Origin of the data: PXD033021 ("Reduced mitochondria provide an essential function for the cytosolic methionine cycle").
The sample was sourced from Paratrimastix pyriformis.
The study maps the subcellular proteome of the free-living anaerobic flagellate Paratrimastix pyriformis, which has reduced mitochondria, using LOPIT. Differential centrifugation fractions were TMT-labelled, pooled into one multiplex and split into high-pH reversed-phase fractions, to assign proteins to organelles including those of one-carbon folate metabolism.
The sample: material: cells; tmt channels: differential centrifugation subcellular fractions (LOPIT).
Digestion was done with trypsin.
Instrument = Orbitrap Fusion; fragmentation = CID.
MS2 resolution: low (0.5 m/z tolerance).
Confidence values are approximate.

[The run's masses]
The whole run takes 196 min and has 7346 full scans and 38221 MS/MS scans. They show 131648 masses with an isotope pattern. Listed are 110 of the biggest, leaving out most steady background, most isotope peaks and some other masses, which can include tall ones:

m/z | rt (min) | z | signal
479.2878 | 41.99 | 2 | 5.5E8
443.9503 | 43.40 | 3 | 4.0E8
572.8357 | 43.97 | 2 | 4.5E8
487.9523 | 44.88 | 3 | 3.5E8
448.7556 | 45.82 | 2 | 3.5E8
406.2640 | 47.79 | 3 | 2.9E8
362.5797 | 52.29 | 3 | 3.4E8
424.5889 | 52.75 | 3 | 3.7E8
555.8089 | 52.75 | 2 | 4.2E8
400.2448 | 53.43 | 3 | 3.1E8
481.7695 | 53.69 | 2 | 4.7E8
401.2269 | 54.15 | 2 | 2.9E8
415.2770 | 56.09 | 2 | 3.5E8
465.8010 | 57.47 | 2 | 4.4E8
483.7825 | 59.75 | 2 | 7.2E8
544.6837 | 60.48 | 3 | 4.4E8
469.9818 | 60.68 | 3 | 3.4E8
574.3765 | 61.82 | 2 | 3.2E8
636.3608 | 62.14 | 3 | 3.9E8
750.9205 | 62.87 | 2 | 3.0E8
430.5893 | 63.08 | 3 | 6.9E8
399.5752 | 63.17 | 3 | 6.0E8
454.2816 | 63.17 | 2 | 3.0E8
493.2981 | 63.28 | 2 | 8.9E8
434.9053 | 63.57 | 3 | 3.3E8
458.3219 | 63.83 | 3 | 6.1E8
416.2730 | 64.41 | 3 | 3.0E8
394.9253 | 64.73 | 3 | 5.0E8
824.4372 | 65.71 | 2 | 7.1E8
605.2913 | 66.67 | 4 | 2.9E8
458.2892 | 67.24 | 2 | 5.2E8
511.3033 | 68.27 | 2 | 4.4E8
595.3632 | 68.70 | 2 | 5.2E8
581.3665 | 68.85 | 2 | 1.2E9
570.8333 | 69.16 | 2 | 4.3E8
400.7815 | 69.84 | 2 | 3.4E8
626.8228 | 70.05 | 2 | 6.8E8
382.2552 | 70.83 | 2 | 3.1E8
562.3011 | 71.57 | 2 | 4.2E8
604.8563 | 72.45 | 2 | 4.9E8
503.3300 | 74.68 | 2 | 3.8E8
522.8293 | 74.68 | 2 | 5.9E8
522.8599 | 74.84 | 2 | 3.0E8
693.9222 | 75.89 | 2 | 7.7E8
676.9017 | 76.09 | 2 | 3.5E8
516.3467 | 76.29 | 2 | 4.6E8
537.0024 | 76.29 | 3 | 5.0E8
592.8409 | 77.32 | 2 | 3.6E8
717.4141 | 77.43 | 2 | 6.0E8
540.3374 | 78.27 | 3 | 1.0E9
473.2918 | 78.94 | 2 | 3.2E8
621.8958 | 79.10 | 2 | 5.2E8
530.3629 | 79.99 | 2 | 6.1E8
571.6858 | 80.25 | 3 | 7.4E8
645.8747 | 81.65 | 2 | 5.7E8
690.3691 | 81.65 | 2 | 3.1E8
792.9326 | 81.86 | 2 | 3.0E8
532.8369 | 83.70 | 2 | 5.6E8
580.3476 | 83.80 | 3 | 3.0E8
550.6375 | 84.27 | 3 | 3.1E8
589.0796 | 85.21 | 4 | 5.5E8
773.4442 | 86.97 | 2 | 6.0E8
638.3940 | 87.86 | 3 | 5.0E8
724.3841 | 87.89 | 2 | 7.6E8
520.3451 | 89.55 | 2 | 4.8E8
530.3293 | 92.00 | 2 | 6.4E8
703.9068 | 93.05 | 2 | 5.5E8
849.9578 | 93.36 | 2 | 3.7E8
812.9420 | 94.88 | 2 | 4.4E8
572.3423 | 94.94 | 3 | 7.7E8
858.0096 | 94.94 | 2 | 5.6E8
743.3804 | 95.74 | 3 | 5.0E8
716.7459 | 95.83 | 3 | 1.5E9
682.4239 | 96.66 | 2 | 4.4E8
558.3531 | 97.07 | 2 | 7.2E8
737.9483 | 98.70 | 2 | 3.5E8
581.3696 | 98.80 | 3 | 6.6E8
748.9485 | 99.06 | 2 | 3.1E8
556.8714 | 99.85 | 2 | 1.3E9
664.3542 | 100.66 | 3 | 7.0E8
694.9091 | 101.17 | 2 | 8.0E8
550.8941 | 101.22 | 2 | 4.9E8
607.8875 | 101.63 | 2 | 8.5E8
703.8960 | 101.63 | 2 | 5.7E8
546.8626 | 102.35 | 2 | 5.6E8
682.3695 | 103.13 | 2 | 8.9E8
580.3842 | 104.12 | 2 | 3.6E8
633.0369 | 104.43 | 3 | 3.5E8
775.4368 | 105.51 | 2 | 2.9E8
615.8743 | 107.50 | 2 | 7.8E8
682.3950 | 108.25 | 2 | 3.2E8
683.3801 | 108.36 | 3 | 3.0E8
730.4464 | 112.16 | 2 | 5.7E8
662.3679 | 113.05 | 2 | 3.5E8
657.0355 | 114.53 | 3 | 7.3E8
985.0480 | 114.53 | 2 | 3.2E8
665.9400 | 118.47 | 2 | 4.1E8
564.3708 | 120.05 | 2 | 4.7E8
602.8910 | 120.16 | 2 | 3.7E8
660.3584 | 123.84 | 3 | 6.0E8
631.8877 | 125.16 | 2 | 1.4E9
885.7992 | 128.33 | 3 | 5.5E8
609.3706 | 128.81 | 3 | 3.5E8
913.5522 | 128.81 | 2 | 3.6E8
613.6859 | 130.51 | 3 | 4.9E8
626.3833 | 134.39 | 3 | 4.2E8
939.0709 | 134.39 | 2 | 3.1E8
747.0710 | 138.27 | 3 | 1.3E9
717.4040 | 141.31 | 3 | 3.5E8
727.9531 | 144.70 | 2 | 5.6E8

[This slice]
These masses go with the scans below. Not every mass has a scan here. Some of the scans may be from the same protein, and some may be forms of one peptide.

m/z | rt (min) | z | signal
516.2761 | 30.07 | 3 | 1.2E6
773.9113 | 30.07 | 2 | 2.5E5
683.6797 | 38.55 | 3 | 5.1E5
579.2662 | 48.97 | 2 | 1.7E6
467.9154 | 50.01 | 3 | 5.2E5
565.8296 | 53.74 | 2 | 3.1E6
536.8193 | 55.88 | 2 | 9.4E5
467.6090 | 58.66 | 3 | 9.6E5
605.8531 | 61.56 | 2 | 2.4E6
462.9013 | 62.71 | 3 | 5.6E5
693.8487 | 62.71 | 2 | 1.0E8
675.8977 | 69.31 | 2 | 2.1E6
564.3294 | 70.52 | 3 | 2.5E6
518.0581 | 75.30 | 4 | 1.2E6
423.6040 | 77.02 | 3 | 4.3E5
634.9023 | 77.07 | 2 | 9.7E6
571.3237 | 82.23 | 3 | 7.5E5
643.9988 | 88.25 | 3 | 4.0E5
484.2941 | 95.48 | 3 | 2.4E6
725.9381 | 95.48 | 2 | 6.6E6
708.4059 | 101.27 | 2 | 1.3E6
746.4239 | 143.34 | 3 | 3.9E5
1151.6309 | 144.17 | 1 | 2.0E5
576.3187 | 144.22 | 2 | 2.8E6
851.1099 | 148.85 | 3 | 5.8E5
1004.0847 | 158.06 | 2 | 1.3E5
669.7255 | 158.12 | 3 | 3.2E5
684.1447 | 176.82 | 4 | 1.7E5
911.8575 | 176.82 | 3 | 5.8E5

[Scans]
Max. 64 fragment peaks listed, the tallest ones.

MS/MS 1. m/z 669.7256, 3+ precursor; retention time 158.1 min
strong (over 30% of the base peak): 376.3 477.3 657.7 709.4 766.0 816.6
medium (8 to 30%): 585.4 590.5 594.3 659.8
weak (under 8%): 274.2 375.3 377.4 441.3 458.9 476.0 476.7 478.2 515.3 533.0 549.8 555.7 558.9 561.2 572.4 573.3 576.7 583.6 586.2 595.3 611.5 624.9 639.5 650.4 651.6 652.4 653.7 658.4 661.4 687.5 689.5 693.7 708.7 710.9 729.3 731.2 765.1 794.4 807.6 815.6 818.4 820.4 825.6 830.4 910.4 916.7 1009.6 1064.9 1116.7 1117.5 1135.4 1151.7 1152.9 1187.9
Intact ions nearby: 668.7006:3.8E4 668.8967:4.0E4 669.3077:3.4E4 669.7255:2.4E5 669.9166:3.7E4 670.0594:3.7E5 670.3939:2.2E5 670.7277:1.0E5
Annotation: 376.3 [y1 +K[+229.1629]]; 477.3 [y2 +T]; 590.5 [y3 +L]; 689.5 [y4 +V]; 820.4 [y5 +M]; 658.4 [b4]; 515.3 [b7^2 +EEL]; 1116.7 [b8 +S]; 558.9 [b8^2]; 594.3 [b9^2 +A]; 659.8 [b10^2 +M]; 709.4 [b11^2 +V]; 766.0 [b12^2 +L]; 816.6 [b13^2 +T]; 572.4 [y3-H2O]; 549.8 [b8-H2O^2]; 585.4 [b9-H2O^2]; 377.4 [y1 13C]; 478.2 [y2 13C]; 573.3 [y3-H2O 13C]
Call: [+229.1629]-LFAPEELSAMVLTK[+229.1629]
Chance of being right: 99%
Source protein: Luminal-binding protein 4 (PAPYR_3039, A0ABQ8UTB7)

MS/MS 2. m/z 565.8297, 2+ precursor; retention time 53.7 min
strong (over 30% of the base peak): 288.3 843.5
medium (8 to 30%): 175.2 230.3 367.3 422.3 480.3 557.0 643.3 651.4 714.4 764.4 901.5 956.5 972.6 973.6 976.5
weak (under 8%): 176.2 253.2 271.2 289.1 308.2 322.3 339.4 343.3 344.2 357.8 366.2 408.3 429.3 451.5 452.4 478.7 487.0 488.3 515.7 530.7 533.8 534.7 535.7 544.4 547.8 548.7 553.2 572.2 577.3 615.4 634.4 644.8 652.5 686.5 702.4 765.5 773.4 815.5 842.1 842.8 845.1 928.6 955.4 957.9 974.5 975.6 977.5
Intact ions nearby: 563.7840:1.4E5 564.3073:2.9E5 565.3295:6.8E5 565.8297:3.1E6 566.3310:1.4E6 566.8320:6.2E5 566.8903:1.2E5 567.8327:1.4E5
Annotation: no assignments
Call: unassigned

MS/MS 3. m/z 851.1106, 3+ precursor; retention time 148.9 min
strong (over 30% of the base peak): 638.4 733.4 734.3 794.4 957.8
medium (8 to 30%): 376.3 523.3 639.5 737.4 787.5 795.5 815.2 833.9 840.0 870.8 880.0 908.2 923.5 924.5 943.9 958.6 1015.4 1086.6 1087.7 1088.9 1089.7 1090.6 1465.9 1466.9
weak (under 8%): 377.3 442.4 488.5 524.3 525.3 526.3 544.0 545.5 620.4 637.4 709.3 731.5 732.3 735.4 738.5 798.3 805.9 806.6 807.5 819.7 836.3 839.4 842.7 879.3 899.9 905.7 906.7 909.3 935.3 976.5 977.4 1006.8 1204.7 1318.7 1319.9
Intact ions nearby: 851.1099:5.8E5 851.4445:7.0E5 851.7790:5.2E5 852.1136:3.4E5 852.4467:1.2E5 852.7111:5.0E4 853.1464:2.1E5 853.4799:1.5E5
Annotation: 376.3 [y1 +K[+229.1629]]; 523.3 [y2 +F]; 638.4 [y3 +D]; 737.4 [y4 +V]; 794.4 [y5 +G]; 923.5 [y6 +E]; 1086.6 [y7 +Y]; 544.0 [y7^2]; 976.5 [b6]; 1204.7 [b8 +LD]; 1318.7 [b9 +N]; 1465.9 [b10 +F]; 733.4 [b10^2]; 815.2 [b11^2 +Y]; 908.2 [b13^2 +EG]; 957.8 [b14^2 +V]; 1088.9 [b16^2 +DF]; 620.4 [y3-H2O]; 805.9 [b11-H2O^2]; 524.3 [y2 13C]; 639.5 [y3 13C]; 738.5 [y4 13C]; 795.5 [y5 13C]; 924.5 [y6 13C]; 977.4 [b6 13C]; 1087.7 [y7 13C]; 1466.9 [b10 13C]
Call: [+229.1629]-FQTQIELDNFYEGVDFK[+229.1629]
Chance of being right: 99%
Source protein: Luminal-binding protein 4 (PAPYR_3039, A0ABQ8UTB7)

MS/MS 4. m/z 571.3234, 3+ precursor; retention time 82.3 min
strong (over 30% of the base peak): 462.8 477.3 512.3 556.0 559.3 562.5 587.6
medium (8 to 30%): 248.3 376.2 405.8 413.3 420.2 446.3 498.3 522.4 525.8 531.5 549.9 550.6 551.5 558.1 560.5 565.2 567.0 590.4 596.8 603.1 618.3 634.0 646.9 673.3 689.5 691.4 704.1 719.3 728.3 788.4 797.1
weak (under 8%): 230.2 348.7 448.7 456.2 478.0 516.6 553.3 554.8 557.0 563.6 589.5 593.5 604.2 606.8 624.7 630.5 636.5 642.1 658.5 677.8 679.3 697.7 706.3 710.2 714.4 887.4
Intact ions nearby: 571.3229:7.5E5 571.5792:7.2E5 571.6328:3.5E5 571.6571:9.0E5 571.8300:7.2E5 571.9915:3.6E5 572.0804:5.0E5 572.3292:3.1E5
Annotation: 420.2 [y4]; 477.3 [y5 +G]; 689.5 [y7 +LV]; 788.4 [y8 +V]; 634.0 [y12^2]; 691.4 [y13^2 +D]; 446.3 [b2 +[+229.1629]-TD]; 559.3 [b3 +L]; 348.7 [b4^2 +H]; 413.3 [b5^2 +E]; 462.8 [b6^2 +V]; 512.3 [b7^2 +V]; 618.3 [b9^2 +LV]; 646.9 [b10^2 +G]
Call: [+229.1629]-TDLHEVVLVGGSTR
Chance of being right: 99%
Source protein: Luminal-binding protein 4 (PAPYR_3039, A0ABQ8UTB7)

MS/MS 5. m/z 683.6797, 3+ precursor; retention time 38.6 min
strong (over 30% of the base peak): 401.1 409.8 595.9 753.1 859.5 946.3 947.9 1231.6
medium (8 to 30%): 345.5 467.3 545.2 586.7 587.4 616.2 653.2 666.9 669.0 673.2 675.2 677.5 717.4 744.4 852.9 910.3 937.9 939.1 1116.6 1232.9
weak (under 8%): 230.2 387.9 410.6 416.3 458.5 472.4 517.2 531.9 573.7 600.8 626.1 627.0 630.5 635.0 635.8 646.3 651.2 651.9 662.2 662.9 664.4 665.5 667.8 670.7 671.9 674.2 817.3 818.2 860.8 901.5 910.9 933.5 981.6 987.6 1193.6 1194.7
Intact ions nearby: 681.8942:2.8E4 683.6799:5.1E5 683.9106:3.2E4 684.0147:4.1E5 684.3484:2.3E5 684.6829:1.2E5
Annotation: 409.8 [y5^2]; 933.5 [y6 +D]; 467.3 [y6^2]; 531.9 [y7^2 +E]; 595.9 [y8^2 +Q]; 653.2 [y9^2 +D]; 717.4 [y11^2 +GA]; 753.1 [y12^2 +A]; 852.9 [y14^2 +AE]; 416.3 [b2 +[+229.1629]-DA]; 545.2 [b3 +E]; 673.2 [b5 +AG]; 744.4 [b6 +A]; 859.5 [b7 +D]; 987.6 [b8 +Q]; 1116.6 [b9 +E]; 1231.6 [b10 +D]; 937.9 [b14^2]; 586.7 [y8-H2O^2]; 517.2 [a3]; 616.2 [b4 or b10^2]; 674.2 [b5 13C]
Call: [+229.1629]-DAEAGADQEDQGTK[+229.1629]R
Chance of being right: 99%
Source protein: RNA-binding protein 34 (PAPYR_7736, A0ABQ8UFL6)

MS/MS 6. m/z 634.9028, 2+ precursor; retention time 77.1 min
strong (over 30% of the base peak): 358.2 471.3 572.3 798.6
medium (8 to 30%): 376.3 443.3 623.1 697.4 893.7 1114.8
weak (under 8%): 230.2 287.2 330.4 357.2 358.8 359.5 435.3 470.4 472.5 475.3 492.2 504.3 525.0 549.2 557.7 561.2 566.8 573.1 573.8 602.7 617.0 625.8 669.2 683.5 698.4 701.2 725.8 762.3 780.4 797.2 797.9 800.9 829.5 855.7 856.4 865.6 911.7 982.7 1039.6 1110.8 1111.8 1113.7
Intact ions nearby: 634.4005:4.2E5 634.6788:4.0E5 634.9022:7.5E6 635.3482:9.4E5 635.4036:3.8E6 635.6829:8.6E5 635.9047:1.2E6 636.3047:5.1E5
Annotation: 376.3 [y1 +K[+229.1629]]; 572.3 [y3 +PV]; 798.6 [y5 +PE]; 911.7 [y6 +I]; 287.2 [b1 +[+229.1629]-G]; 358.2 [b2 +A]; 471.3 [b3 +I]; 697.4 [b5 +PE]; 330.4 [a2]; 443.3 [a3]; 865.6 [a7]; 893.7 [b7 or y6-H2O]; 625.8 [precursor-H2O^2]; 472.5 [b3 13C]; 698.4 [b5 13C]
Call: [+229.1629]-GAIPEPVK[+229.1629]
Chance of being right: 99%
Source protein: RNA-binding protein 34 (PAPYR_7736, A0ABQ8UFL6)

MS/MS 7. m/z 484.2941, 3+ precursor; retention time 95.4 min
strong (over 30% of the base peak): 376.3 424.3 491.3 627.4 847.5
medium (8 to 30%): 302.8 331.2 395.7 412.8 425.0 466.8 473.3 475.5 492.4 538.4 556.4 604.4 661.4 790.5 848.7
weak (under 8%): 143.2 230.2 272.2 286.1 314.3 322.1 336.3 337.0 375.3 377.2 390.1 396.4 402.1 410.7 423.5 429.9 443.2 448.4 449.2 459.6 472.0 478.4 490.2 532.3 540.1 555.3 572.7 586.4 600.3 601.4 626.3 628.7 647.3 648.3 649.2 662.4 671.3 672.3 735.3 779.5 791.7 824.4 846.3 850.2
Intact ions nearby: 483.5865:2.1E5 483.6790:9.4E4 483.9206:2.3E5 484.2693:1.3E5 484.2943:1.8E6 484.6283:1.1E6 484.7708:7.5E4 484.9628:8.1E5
Annotation: 376.3 [y1 +K[+229.1629]]; 491.3 [y2 +D]; 604.4 [y3 +L]; 302.8 [y3^2]; 661.4 [y4 +G]; 331.2 [y4^2]; 824.4 [y5 +Y]; 412.8 [y5^2]; 448.4 [y6^2 +A]; 443.2 [b3 +[+229.1629]-AAA]; 556.4 [b4 +I]; 627.4 [b5 +A]; 314.3 [b5^2]; 790.5 [b6 +Y]; 395.7 [b6^2]; 847.5 [b7 +G]; 424.3 [b7^2]; 473.3 [y2-H2O]; 586.4 [y3-H2O]; 538.4 [b4-H2O or b9^2]; 377.2 [y1 13C]; 492.4 [y2 13C]; 662.4 [y4 13C]; 791.7 [b6 13C]
Call: [+229.1629]-AAAIAYGLDK[+229.1629]
Chance of being right: 99%
Source protein: Luminal-binding protein 4 (PAPYR_3039, A0ABQ8UTB7)

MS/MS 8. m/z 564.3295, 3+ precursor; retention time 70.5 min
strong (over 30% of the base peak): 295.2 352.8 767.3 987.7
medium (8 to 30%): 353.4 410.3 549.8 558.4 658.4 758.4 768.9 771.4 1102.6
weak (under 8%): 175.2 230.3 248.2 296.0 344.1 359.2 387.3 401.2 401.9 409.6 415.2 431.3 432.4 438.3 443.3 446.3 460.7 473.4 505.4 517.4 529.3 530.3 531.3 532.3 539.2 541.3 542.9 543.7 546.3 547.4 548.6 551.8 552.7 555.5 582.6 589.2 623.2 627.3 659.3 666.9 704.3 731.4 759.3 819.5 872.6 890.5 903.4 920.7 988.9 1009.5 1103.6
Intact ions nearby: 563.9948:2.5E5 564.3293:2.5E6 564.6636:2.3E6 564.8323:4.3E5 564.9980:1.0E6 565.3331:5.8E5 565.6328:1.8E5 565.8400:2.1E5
Annotation: 295.2 [y3^2 +K[+229.1629]GR]; 352.8 [y4^2 +D]; 819.5 [y5 +N[+0.9840]]; 410.3 [y5^2]; 460.7 [y6^2 +T]; 666.9 [y10^2]; 359.2 [b1 +[+229.1629]-E]; 446.3 [b2 +S]; 658.4 [b4 +IV]; 771.4 [b5 +I]; 872.6 [b6 +T]; 987.7 [b7 +N[+0.9840]]; 1102.6 [b8 +D]; 541.3 [b3-H2O]; 542.9 [b8-H2O^2]; 531.3 [a3]; 659.3 [b4 13C]; 988.9 [b7 13C]; 1103.6 [b8 13C]
Call: [+229.1629]-ESIVITN[+0.9840]DK[+229.1629]GR
Chance of being right: 99%
Source protein: Luminal-binding protein 4 (PAPYR_3039, A0ABQ8UTB7)

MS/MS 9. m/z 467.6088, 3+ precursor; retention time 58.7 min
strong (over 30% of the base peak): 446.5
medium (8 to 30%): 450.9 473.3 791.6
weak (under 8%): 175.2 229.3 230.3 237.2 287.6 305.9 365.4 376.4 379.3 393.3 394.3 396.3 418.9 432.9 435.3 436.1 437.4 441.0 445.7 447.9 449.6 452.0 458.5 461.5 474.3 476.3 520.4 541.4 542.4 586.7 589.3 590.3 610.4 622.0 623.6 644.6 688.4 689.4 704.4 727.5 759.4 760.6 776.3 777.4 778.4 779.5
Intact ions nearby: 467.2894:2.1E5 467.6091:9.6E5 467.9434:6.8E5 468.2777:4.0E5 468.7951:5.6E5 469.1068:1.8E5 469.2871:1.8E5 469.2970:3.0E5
Annotation: 376.4 [y1 +K[+229.1629]]; 473.3 [y2 +P]; 610.4 [y3 +H]; 305.9 [y3^2]; 476.3 [b2 +[+229.1629]-VF]; 644.6 [b4 +PA]; 791.6 [b5 +M[+15.9949]]; 474.3 [y2 13C]
Call: [+229.1629]-VFPAM[+15.9949]HPK[+229.1629]
Chance of being right: 95%
Source protein: RNA-binding protein 34 (PAPYR_7736, A0ABQ8UFL6)

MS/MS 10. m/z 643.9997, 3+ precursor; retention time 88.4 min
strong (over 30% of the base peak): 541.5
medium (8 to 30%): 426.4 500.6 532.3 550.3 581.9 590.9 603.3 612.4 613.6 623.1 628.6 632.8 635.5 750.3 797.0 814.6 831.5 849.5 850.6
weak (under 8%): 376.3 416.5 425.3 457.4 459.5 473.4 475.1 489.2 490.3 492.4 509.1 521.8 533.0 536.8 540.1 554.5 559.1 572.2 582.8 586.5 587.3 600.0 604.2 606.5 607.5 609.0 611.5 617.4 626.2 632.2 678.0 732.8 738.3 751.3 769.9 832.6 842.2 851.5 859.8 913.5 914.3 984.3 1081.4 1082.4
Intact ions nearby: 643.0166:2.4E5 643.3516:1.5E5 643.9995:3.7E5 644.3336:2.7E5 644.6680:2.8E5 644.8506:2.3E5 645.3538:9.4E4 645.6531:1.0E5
Annotation: 489.2 [y4]; 603.3 [y5 +N]; 913.5 [y7 +YF]; 984.3 [y8 +A]; 1081.4 [y9 +P]; 541.5 [y9^2]; 849.5 [b8]; 425.3 [b8^2]; 814.6 [b15^2]; 532.3 [y9-H2O^2]; 831.5 [b8-H2O]; 581.9 [b11-H2O^2 or y10-H2O^2]; 590.9 [y10^2 or b11^2]; 750.3 [y6 or b7]; 832.6 [b8-H2O 13C]; 850.6 [b8 13C]
Call: VEHAVITVPAYFNDAQR
Chance of being right: 99%
Source protein: Luminal-binding protein 4 (PAPYR_3039, A0ABQ8UTB7)

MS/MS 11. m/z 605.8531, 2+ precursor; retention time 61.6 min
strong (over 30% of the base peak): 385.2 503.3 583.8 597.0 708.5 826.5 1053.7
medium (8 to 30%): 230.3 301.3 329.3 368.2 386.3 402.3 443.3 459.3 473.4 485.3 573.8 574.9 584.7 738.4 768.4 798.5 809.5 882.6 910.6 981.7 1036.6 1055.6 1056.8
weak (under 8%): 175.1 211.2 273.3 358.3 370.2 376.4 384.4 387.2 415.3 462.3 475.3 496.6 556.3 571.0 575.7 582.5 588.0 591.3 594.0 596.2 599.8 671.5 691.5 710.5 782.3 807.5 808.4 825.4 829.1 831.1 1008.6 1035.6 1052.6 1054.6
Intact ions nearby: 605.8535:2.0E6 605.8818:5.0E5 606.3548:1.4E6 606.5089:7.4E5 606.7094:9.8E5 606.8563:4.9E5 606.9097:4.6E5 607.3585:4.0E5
Annotation: 175.1 [y1 +R]; 385.2 [y3 +PL]; 708.5 [y6 +PPE]; 809.5 [y7 +T]; 910.6 [y8 +T]; 301.3 [b1 +[+229.1629]-A]; 402.3 [b2 +T]; 503.3 [b3 +T]; 826.5 [b6 +PPE]; 1036.6 [b8 +PL]; 368.2 [y3-NH3]; 691.5 [y6-NH3]; 384.4 [b2-H2O]; 485.3 [b3-H2O]; 582.5 [b4-H2O]; 273.3 [a1]; 475.3 [a3]; 798.5 [a6]; 1008.6 [a8]; 597.0 [precursor-H2O^2]; 386.3 [y3 13C]
Call: [+229.1629]-ATTPPEPLR
Chance of being right: 90%
Source protein: Uncharacterized protein (PAPYR_2490, A0ABQ8UQD2)

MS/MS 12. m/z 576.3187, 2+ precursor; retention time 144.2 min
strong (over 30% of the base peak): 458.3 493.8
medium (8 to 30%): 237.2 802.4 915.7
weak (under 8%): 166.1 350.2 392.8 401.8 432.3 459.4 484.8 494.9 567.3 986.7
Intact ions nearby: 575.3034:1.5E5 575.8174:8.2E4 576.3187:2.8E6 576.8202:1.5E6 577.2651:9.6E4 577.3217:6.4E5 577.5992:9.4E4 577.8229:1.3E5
Annotation: 166.1 [y1 +F]; 237.2 [y2 +A]; 350.2 [y3 +I]; 432.3 [b2 +[+229.1629]-TT]; 802.4 [b5 +PSW]; 915.7 [b6 +I]; 986.7 [b7 +A]; 567.3 [precursor-H2O^2]
Call: [+229.1629]-TTPSWIAF
Chance of being right: 99%
Source protein: Luminal-binding protein 4 (PAPYR_3039, A0ABQ8UTB7)

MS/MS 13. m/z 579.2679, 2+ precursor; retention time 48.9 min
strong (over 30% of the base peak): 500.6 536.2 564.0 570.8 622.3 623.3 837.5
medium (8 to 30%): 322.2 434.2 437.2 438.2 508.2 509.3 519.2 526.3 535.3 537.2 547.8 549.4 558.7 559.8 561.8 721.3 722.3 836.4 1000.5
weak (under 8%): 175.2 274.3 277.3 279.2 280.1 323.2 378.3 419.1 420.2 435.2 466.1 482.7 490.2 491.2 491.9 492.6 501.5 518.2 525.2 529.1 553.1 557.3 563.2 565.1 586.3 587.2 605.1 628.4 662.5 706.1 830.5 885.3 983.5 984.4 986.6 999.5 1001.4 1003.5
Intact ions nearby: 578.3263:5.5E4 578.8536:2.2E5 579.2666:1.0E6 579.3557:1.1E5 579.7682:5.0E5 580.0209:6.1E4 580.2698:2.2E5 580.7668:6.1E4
Annotation: 175.2 [y1 +R]; 434.2 [y3 +C[+57.0215]V]; 535.3 [y4 +T]; 622.3 [y5 +S]; 721.3 [y6 +V]; 836.4 [y7 +D]; 999.5 [y8 +Y]; 500.6 [y8^2]; 322.2 [b3 +TGY]; 437.2 [b4 +D]; 536.2 [b5 +V]; 623.3 [b6 +S]; 983.5 [b9 +TC[+57.0215]V]; 419.1 [b4-H2O]; 508.2 [a5]; 570.8 [precursor-H2O^2]
Call: TGYDVSTC[+57.0215]VR
Chance of being right: 99%
Source protein: Luminal-binding protein 4 (PAPYR_3039, A0ABQ8UTB7)

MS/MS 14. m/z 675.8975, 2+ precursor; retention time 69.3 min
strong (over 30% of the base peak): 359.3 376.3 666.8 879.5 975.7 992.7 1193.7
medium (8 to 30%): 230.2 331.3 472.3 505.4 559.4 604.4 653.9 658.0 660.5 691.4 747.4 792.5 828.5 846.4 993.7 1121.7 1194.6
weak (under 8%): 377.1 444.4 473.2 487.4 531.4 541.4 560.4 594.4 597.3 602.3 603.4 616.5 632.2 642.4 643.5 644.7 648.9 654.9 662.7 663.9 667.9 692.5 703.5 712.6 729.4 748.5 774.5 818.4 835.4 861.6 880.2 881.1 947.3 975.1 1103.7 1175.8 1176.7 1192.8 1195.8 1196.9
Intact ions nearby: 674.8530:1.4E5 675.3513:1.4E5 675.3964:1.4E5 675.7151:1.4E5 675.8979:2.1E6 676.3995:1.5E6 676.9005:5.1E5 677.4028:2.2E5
Annotation: 376.3 [y1 +K[+229.1629]]; 505.4 [y2 +E]; 604.4 [y3 +V]; 691.4 [y4 +S]; 792.5 [y5 +T]; 879.5 [y6 +S]; 992.7 [y7 +L]; 359.3 [b1 +[+229.1629]-E]; 472.3 [b2 +L]; 559.4 [b3 +S]; 660.5 [b4 +T]; 747.4 [b5 +S]; 846.4 [b6 +V]; 975.7 [b7 +E]; 487.4 [y2-H2O]; 774.5 [y5-H2O]; 861.6 [y6-H2O]; 541.4 [b3-H2O]; 642.4 [b4-H2O]; 729.4 [b5-H2O]; 828.5 [b6-H2O]; 331.3 [a1]; 444.4 [a2]; 531.4 [a3]; 666.8 [precursor-H2O^2]; 377.1 [y1 13C]; 473.2 [b2 13C]; 560.4 [b3 13C]; 692.5 [y4 13C]; 748.5 [b5 13C]; 993.7 [y7 13C]
Call: [+229.1629]-ELSTSVEK[+229.1629]
Chance of being right: 99%
Source protein: Uncharacterized protein (PAPYR_2490, A0ABQ8UQD2)

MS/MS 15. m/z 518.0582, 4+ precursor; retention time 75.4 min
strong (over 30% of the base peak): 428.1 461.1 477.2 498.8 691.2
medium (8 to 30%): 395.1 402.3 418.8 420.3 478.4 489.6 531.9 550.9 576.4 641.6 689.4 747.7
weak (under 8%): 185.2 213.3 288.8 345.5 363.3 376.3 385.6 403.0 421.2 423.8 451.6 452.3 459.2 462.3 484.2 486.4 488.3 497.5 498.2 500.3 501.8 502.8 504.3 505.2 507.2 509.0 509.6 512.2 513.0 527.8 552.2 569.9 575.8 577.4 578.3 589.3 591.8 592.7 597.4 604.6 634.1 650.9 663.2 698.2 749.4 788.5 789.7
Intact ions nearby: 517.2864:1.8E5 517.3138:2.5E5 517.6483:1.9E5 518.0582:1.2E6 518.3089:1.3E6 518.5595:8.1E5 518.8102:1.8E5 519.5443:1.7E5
Against scan 4, this peptide measures about 357.26 Da heavier. Recurring here: scan 4's y4, y5, y7, y8 and y12^2. Shifted by that mass, divided by the ion's charge: that scan's b5^2 to 591.8 (b6^2 here), b6^2 to 641.6 (b7^2 here).
Annotation: 420.3 [y4]; 477.2 [y5 +G]; 576.4 [y6 +V]; 288.8 [y6^2]; 689.4 [y7 +L]; 788.5 [y8 +V]; 395.1 [y8^2]; 509.0 [y10^2 +EV]; 634.1 [y12^2 +LH]; 591.8 [b6^2]; 641.6 [b7^2 +V]; 428.1 [b7^3]; 461.1 [b8^3 +V]; 747.7 [b9^2 +L]; 498.8 [b9^3]; 531.9 [b10^3 +V]; 550.9 [b11^3 +G]; 402.3 [b3^2 or y4-H2O]; 691.2 [b8^2 or y13^2]; 421.2 [y4 13C]; 478.4 [y5 13C]
Call: [+229.1629]-K[+229.1629]TDLHEVVLVGGSTR
Chance of being right: 99%
Source protein: Luminal-binding protein 4 (PAPYR_3039, A0ABQ8UTB7)

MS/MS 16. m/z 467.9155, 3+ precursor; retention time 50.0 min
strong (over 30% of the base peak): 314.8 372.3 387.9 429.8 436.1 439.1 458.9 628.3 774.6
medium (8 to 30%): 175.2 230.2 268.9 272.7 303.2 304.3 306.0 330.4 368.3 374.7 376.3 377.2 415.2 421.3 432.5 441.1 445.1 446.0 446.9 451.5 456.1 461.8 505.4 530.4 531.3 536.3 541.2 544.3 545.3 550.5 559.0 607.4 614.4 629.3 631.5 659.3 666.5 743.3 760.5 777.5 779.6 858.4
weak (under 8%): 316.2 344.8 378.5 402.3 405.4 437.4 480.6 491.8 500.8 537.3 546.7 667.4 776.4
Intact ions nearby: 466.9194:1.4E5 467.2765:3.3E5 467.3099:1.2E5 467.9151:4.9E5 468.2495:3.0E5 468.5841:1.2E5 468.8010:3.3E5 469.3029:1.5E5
Annotation: 175.2 [y1 +R]; 303.2 [y2 +Q]; 402.3 [y3 +V]; 628.3 [y5 +PE]; 314.8 [y5^2]; 743.3 [y6 +D]; 372.3 [y6^2]; 858.4 [y7 +D]; 429.8 [y7^2]; 544.3 [b2 +K[+229.1629]W]; 272.7 [b2^2]; 659.3 [b3 +D]; 387.9 [b4^2 +D]; 436.1 [b5^2 +P]; 500.8 [b6^2 +E]; 550.5 [b7^2 +V]; 614.4 [b8^2 +Q]; 491.8 [b6-H2O^2]; 545.3 [b2 13C]; 629.3 [y5 13C]
Call: K[+229.1629]WDDPEVQR
Chance of being right: 90%
Source protein: Luminal-binding protein 4 (PAPYR_3039, A0ABQ8UTB7)

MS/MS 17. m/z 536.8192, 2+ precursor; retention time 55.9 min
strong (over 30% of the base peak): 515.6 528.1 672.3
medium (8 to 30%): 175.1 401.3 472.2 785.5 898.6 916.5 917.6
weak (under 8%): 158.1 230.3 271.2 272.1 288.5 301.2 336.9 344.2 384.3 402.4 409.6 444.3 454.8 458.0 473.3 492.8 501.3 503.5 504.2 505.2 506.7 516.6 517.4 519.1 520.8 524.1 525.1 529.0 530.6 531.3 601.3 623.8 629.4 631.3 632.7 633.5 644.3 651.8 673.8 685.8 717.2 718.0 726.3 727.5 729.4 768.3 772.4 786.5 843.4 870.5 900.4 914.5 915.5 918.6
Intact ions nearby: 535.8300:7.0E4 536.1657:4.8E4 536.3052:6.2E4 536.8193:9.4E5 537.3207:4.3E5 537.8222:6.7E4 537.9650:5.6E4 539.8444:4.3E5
Annotation: 175.1 [y1 +R]; 401.3 [y3 +LL]; 601.3 [y5 +AE]; 301.2 [y5^2]; 729.4 [y6 +Q]; 344.2 [b1 +[+229.1629]-N]; 472.2 [b2 +Q]; 672.3 [b4 +AE]; 785.5 [b5 +L]; 898.6 [b6 +L]; 158.1 [y1-NH3]; 271.2 [y2-NH3]; 384.3 [y3-NH3]; 444.3 [a2]; 528.1 [precursor-H2O^2]; 402.4 [y3 13C]; 473.3 [b2 13C]; 786.5 [b5 13C]
Call: [+229.1629]-NQAELLR
Chance of being right: 95%
Source protein: Uncharacterized protein (PAPYR_698, A0ABQ8UU90)

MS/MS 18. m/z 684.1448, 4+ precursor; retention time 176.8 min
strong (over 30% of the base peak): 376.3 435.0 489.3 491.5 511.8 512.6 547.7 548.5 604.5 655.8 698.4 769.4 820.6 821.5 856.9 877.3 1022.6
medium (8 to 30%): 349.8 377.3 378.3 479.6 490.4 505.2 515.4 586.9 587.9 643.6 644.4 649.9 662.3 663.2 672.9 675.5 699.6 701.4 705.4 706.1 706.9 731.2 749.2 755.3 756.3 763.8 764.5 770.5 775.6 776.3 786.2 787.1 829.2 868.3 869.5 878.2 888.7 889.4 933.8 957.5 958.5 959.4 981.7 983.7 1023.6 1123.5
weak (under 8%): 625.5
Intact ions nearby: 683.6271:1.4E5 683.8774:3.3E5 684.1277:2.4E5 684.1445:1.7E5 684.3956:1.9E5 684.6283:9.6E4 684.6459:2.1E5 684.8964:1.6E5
Annotation: 769.4 [y7]; 1022.6 [y10 +PGV]; 511.8 [y10^2]; 706.9 [y14^2]; 763.8 [y15^2 +D]; 820.6 [y16^2 +L]; 877.3 [y17^2 +L]; 705.4 [b12^2]; 856.9 [b15^2 +C[+57.0215]AA]; 349.8 [y6^2 or b5^2]; 435.0 [y8^2 or b7^2]; 698.4 [y6 or b5]; 933.8 [y18^2 or b17^2]; 770.5 [y7 13C]; 1023.6 [y10 13C]
Call: [+229.1629]-GAQVLGLLLLDSC[+57.0215]AAPGVAPLDVVR
Chance of being right: 99%
Source protein: Uncharacterized protein (PAPYR_698, A0ABQ8UU90)

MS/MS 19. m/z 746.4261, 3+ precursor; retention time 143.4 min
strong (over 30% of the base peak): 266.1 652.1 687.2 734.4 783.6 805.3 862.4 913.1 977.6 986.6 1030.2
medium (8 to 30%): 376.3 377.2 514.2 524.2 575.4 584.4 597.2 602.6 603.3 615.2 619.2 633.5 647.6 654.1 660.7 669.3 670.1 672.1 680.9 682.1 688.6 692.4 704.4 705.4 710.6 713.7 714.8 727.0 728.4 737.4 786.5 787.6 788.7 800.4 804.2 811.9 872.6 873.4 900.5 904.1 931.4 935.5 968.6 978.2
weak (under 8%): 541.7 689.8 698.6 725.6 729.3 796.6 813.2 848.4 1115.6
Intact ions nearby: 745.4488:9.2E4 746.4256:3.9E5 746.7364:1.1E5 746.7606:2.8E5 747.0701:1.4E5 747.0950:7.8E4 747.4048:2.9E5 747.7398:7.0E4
Annotation: 266.1 [y2 +SC[+57.0215]]; 514.2 [y4 +TF]; 615.2 [y5 +T]; 672.1 [y6 +G]; 900.5 [y8 +DL]; 584.4 [b7^2]; 727.0 [b10^2 +GID]; 783.6 [b11^2 +L]; 811.9 [b12^2 +G]; 862.4 [b13^2 +T]; 913.1 [b14^2 +T]; 986.6 [b15^2 +F]; 1030.2 [b16^2 +S]; 597.2 [y5-H2O]; 660.7 [b9-H2O^2]; 904.1 [b14-H2O^2]; 977.6 [b15-H2O^2]
Call: [+229.1629]-K[+229.1629]ITGPVIGIDLGTTFSC[+57.0215]
Chance of being right: 99%
Source protein: Luminal-binding protein 4 (PAPYR_3039, A0ABQ8UTB7)

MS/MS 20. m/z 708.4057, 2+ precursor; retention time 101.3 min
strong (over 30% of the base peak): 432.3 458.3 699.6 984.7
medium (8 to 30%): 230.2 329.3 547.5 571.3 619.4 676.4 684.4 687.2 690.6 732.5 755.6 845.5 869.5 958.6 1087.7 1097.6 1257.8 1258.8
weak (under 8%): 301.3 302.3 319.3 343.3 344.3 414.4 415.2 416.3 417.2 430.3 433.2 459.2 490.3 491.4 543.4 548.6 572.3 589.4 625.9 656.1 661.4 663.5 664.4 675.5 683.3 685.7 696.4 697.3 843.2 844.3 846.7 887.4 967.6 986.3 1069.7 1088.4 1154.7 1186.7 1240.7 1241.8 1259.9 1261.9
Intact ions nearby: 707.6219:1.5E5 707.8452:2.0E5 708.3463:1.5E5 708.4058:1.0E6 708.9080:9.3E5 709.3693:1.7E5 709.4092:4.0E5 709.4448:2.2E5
Annotation: 319.3 [y3 +GSR]; 432.3 [y4 +L]; 547.5 [y5 +D]; 661.4 [y6 +N]; 732.5 [y7 +A]; 845.5 [y8 +I]; 958.6 [y9 +I]; 1087.7 [y10 +E]; 329.3 [b1 +[+229.1629]-V]; 458.3 [b2 +E]; 571.3 [b3 +I]; 684.4 [b4 +I]; 755.6 [b5 +A]; 869.5 [b6 +N]; 984.7 [b7 +D]; 1097.6 [b8 +L]; 1154.7 [b9 +G]; 1241.8 [b10 +S]; 967.6 [b7-NH3]; 430.3 [a2]; 543.4 [a3]; 699.6 [precursor-H2O^2]; 433.2 [y4 13C]; 459.2 [b2 13C]; 572.3 [b3 13C]
Call: [+229.1629]-VEIIANDLGSR
Chance of being right: 99%
Source protein: Luminal-binding protein 4 (PAPYR_3039, A0ABQ8UTB7)

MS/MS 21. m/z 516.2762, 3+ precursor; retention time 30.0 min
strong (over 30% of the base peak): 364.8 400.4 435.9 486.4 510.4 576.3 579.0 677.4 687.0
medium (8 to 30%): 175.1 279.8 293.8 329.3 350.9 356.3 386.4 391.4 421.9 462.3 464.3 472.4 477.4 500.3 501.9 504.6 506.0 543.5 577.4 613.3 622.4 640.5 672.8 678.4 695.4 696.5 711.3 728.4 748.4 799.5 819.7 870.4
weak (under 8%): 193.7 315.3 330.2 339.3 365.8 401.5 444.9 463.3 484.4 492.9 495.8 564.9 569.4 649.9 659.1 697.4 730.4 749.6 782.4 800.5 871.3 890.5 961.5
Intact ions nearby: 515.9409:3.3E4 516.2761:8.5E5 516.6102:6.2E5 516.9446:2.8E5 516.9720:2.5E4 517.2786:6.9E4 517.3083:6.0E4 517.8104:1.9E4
Annotation: 175.1 [y1 +R]; 462.3 [y4 +ASE]; 576.3 [y6 +GG]; 677.4 [y7 +T]; 339.3 [y7^2]; 748.4 [y8 +A]; 890.5 [y10 +AA]; 961.5 [y11 +A]; 386.4 [b1 +[+229.1629]-R]; 193.7 [b1^2]; 293.8 [b3^2 +AE]; 329.3 [b4^2 +A]; 728.4 [b5 +A]; 364.8 [b5^2]; 799.5 [b6 +A]; 400.4 [b6^2]; 870.4 [b7 +A]; 435.9 [b7^2]; 486.4 [b8^2 +T]; 543.5 [b10^2 +GG]; 579.0 [b11^2 +A]; 622.4 [b12^2 +S]; 687.0 [b13^2 +E]; 730.4 [y8-H2O]; 472.4 [y11-H2O^2]; 569.4 [b3-NH3]; 782.4 [b6-NH3]; 477.4 [b8-H2O^2]; 506.0 [b9-H2O^2]; 510.4 [precursor-H2O^3]; 463.3 [y4 13C]; 577.4 [y6 13C]; 678.4 [y7 13C]; 749.6 [y8 13C]; 800.5 [b6 13C]; 871.3 [b7 13C]
Call: [+229.1629]-RAEAAAATGGASER
Chance of being right: 99%
Source protein: RNA-binding protein 34 (PAPYR_7736, A0ABQ8UFL6)

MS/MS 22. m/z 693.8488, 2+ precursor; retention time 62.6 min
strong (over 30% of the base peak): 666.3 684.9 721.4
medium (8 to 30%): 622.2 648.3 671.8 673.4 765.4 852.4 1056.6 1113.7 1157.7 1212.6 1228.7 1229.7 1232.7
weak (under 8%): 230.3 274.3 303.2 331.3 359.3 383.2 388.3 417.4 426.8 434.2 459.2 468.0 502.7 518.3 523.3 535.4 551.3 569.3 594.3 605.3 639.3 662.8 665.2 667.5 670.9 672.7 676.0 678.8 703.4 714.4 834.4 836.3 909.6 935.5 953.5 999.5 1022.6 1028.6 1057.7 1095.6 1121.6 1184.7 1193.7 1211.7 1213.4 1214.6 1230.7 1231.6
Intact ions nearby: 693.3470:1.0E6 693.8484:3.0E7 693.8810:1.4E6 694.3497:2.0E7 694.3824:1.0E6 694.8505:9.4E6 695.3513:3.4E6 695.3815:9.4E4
Relative to scan 13, this peptide measures about 229.16 Da heavier. Recurring here: scan 13's y3, y4, y5, y6, y7 and y8. Shifted by that mass: that scan's b3 to 551.3, b4 to 666.3, b5 to 765.4, b6 to 852.4, b9 to 1212.6.
Annotation: 274.3 [y2 +VR]; 434.2 [y3 +C[+57.0215]]; 535.4 [y4 +T]; 622.2 [y5 +S]; 721.4 [y6 +V]; 836.3 [y7 +D]; 999.5 [y8 +Y]; 1056.6 [y9 +G]; 331.3 [b1 +[+229.1629]-T]; 388.3 [b2 +G]; 551.3 [b3 +Y]; 666.3 [b4 +D]; 765.4 [b5 +V]; 852.4 [b6 +S]; 953.5 [b7 +T]; 1113.7 [b8 +C[+57.0215]]; 1212.6 [b9 +V]; 605.3 [y5-NH3]; 703.4 [y6-H2O]; 648.3 [b4-H2O]; 834.4 [b6-H2O]; 935.5 [b7-H2O]; 1095.6 [b8-H2O]; 303.2 [a1]; 523.3 [a3]; 1184.7 [a9]; 684.9 [precursor-H2O^2]; 667.5 [b4 13C]; 1057.7 [y9 13C]
Call: [+229.1629]-TGYDVSTC[+57.0215]VR
Chance of being right: 99%
Source protein: Luminal-binding protein 4 (PAPYR_3039, A0ABQ8UTB7)

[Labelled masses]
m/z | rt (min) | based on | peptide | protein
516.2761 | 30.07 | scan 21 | [+229.1629]-RAEAAAATGGASER | RNA-binding protein 34 (A0ABQ8UFL6)
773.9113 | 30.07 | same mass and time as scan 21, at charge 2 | [+229.1629]-RAEAAAATGGASER | RNA-binding protein 34 (A0ABQ8UFL6)
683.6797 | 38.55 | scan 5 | [+229.1629]-DAEAGADQEDQGTK[+229.1629]R | RNA-binding protein 34 (A0ABQ8UFL6)
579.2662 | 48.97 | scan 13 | TGYDVSTC[+57.0215]VR | Luminal-binding protein 4 (A0ABQ8UTB7)
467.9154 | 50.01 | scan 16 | K[+229.1629]WDDPEVQR | Luminal-binding protein 4 (A0ABQ8UTB7)
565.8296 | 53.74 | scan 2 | no label | -
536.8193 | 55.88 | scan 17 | [+229.1629]-NQAELLR | Uncharacterized protein (A0ABQ8UU90)
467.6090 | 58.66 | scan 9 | [+229.1629]-VFPAM[+15.9949]HPK[+229.1629] | RNA-binding protein 34 (A0ABQ8UFL6)
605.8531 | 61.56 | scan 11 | [+229.1629]-ATTPPEPLR | Uncharacterized protein (A0ABQ8UQD2)
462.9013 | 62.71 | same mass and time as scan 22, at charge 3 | [+229.1629]-TGYDVSTC[+57.0215]VR | Luminal-binding protein 4 (A0ABQ8UTB7)
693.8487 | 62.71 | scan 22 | [+229.1629]-TGYDVSTC[+57.0215]VR | Luminal-binding protein 4 (A0ABQ8UTB7)
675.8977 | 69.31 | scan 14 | [+229.1629]-ELSTSVEK[+229.1629] | Uncharacterized protein (A0ABQ8UQD2)
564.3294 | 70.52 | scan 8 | [+229.1629]-ESIVITN[+0.9840]DK[+229.1629]GR | Luminal-binding protein 4 (A0ABQ8UTB7)
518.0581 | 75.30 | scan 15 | [+229.1629]-K[+229.1629]TDLHEVVLVGGSTR | Luminal-binding protein 4 (A0ABQ8UTB7)
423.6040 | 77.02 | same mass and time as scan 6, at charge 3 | [+229.1629]-GAIPEPVK[+229.1629] | RNA-binding protein 34 (A0ABQ8UFL6)
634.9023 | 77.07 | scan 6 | [+229.1629]-GAIPEPVK[+229.1629] | RNA-binding protein 34 (A0ABQ8UFL6)
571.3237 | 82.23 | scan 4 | [+229.1629]-TDLHEVVLVGGSTR | Luminal-binding protein 4 (A0ABQ8UTB7)
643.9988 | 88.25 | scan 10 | VEHAVITVPAYFNDAQR | Luminal-binding protein 4 (A0ABQ8UTB7)
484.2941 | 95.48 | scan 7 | [+229.1629]-AAAIAYGLDK[+229.1629] | Luminal-binding protein 4 (A0ABQ8UTB7)
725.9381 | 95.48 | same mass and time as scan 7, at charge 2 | [+229.1629]-AAAIAYGLDK[+229.1629] | Luminal-binding protein 4 (A0ABQ8UTB7)
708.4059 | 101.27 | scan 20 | [+229.1629]-VEIIANDLGSR | Luminal-binding protein 4 (A0ABQ8UTB7)
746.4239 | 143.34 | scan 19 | [+229.1629]-K[+229.1629]ITGPVIGIDLGTTFSC[+57.0215] | Luminal-binding protein 4 (A0ABQ8UTB7)
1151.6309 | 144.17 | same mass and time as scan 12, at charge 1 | [+229.1629]-TTPSWIAF | Luminal-binding protein 4 (A0ABQ8UTB7)
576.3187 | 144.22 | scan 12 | [+229.1629]-TTPSWIAF | Luminal-binding protein 4 (A0ABQ8UTB7)
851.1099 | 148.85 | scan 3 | [+229.1629]-FQTQIELDNFYEGVDFK[+229.1629] | Luminal-binding protein 4 (A0ABQ8UTB7)
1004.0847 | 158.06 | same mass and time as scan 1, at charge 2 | [+229.1629]-LFAPEELSAMVLTK[+229.1629] | Luminal-binding protein 4 (A0ABQ8UTB7)
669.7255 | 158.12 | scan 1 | [+229.1629]-LFAPEELSAMVLTK[+229.1629] | Luminal-binding protein 4 (A0ABQ8UTB7)
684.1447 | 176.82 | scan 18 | [+229.1629]-GAQVLGLLLLDSC[+57.0215]AAPGVAPLDVVR | Uncharacterized protein (A0ABQ8UU90)
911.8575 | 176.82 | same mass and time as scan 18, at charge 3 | [+229.1629]-GAQVLGLLLLDSC[+57.0215]AAPGVAPLDVVR | Uncharacterized protein (A0ABQ8UU90)

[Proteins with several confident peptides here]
- Scans 1, 3, 4, 7, 8, 10, 12, 13, 15, 16, 19, 20 and 22: 12 peptides of Luminal-binding protein 4 (PAPYR_3039, A0ABQ8UTB7). These scans cover residues 131-147, 156-174, 208-216, 244-257, 270-286, 309-318, 380-389, 409-425, 459-473 and 628-638 of its 764 residues.
- Scans 5, 6, 9 and 21: 4 peptides of RNA-binding protein 34 (PAPYR_7736, A0ABQ8UFL6). These scans cover residues 230-237, 248-261, 297-311 and 408-415 of its 463 residues.
- Scans 11 and 14: 2 peptides of Uncharacterized protein (PAPYR_2490, A0ABQ8UQD2). These scans cover residues 275-282 and 292-300 of its 476 residues.
- Scans 17 and 18: 2 peptides of Uncharacterized protein (PAPYR_698, A0ABQ8UU90). These scans cover residues 22-28 and 296-320 of its 694 residues.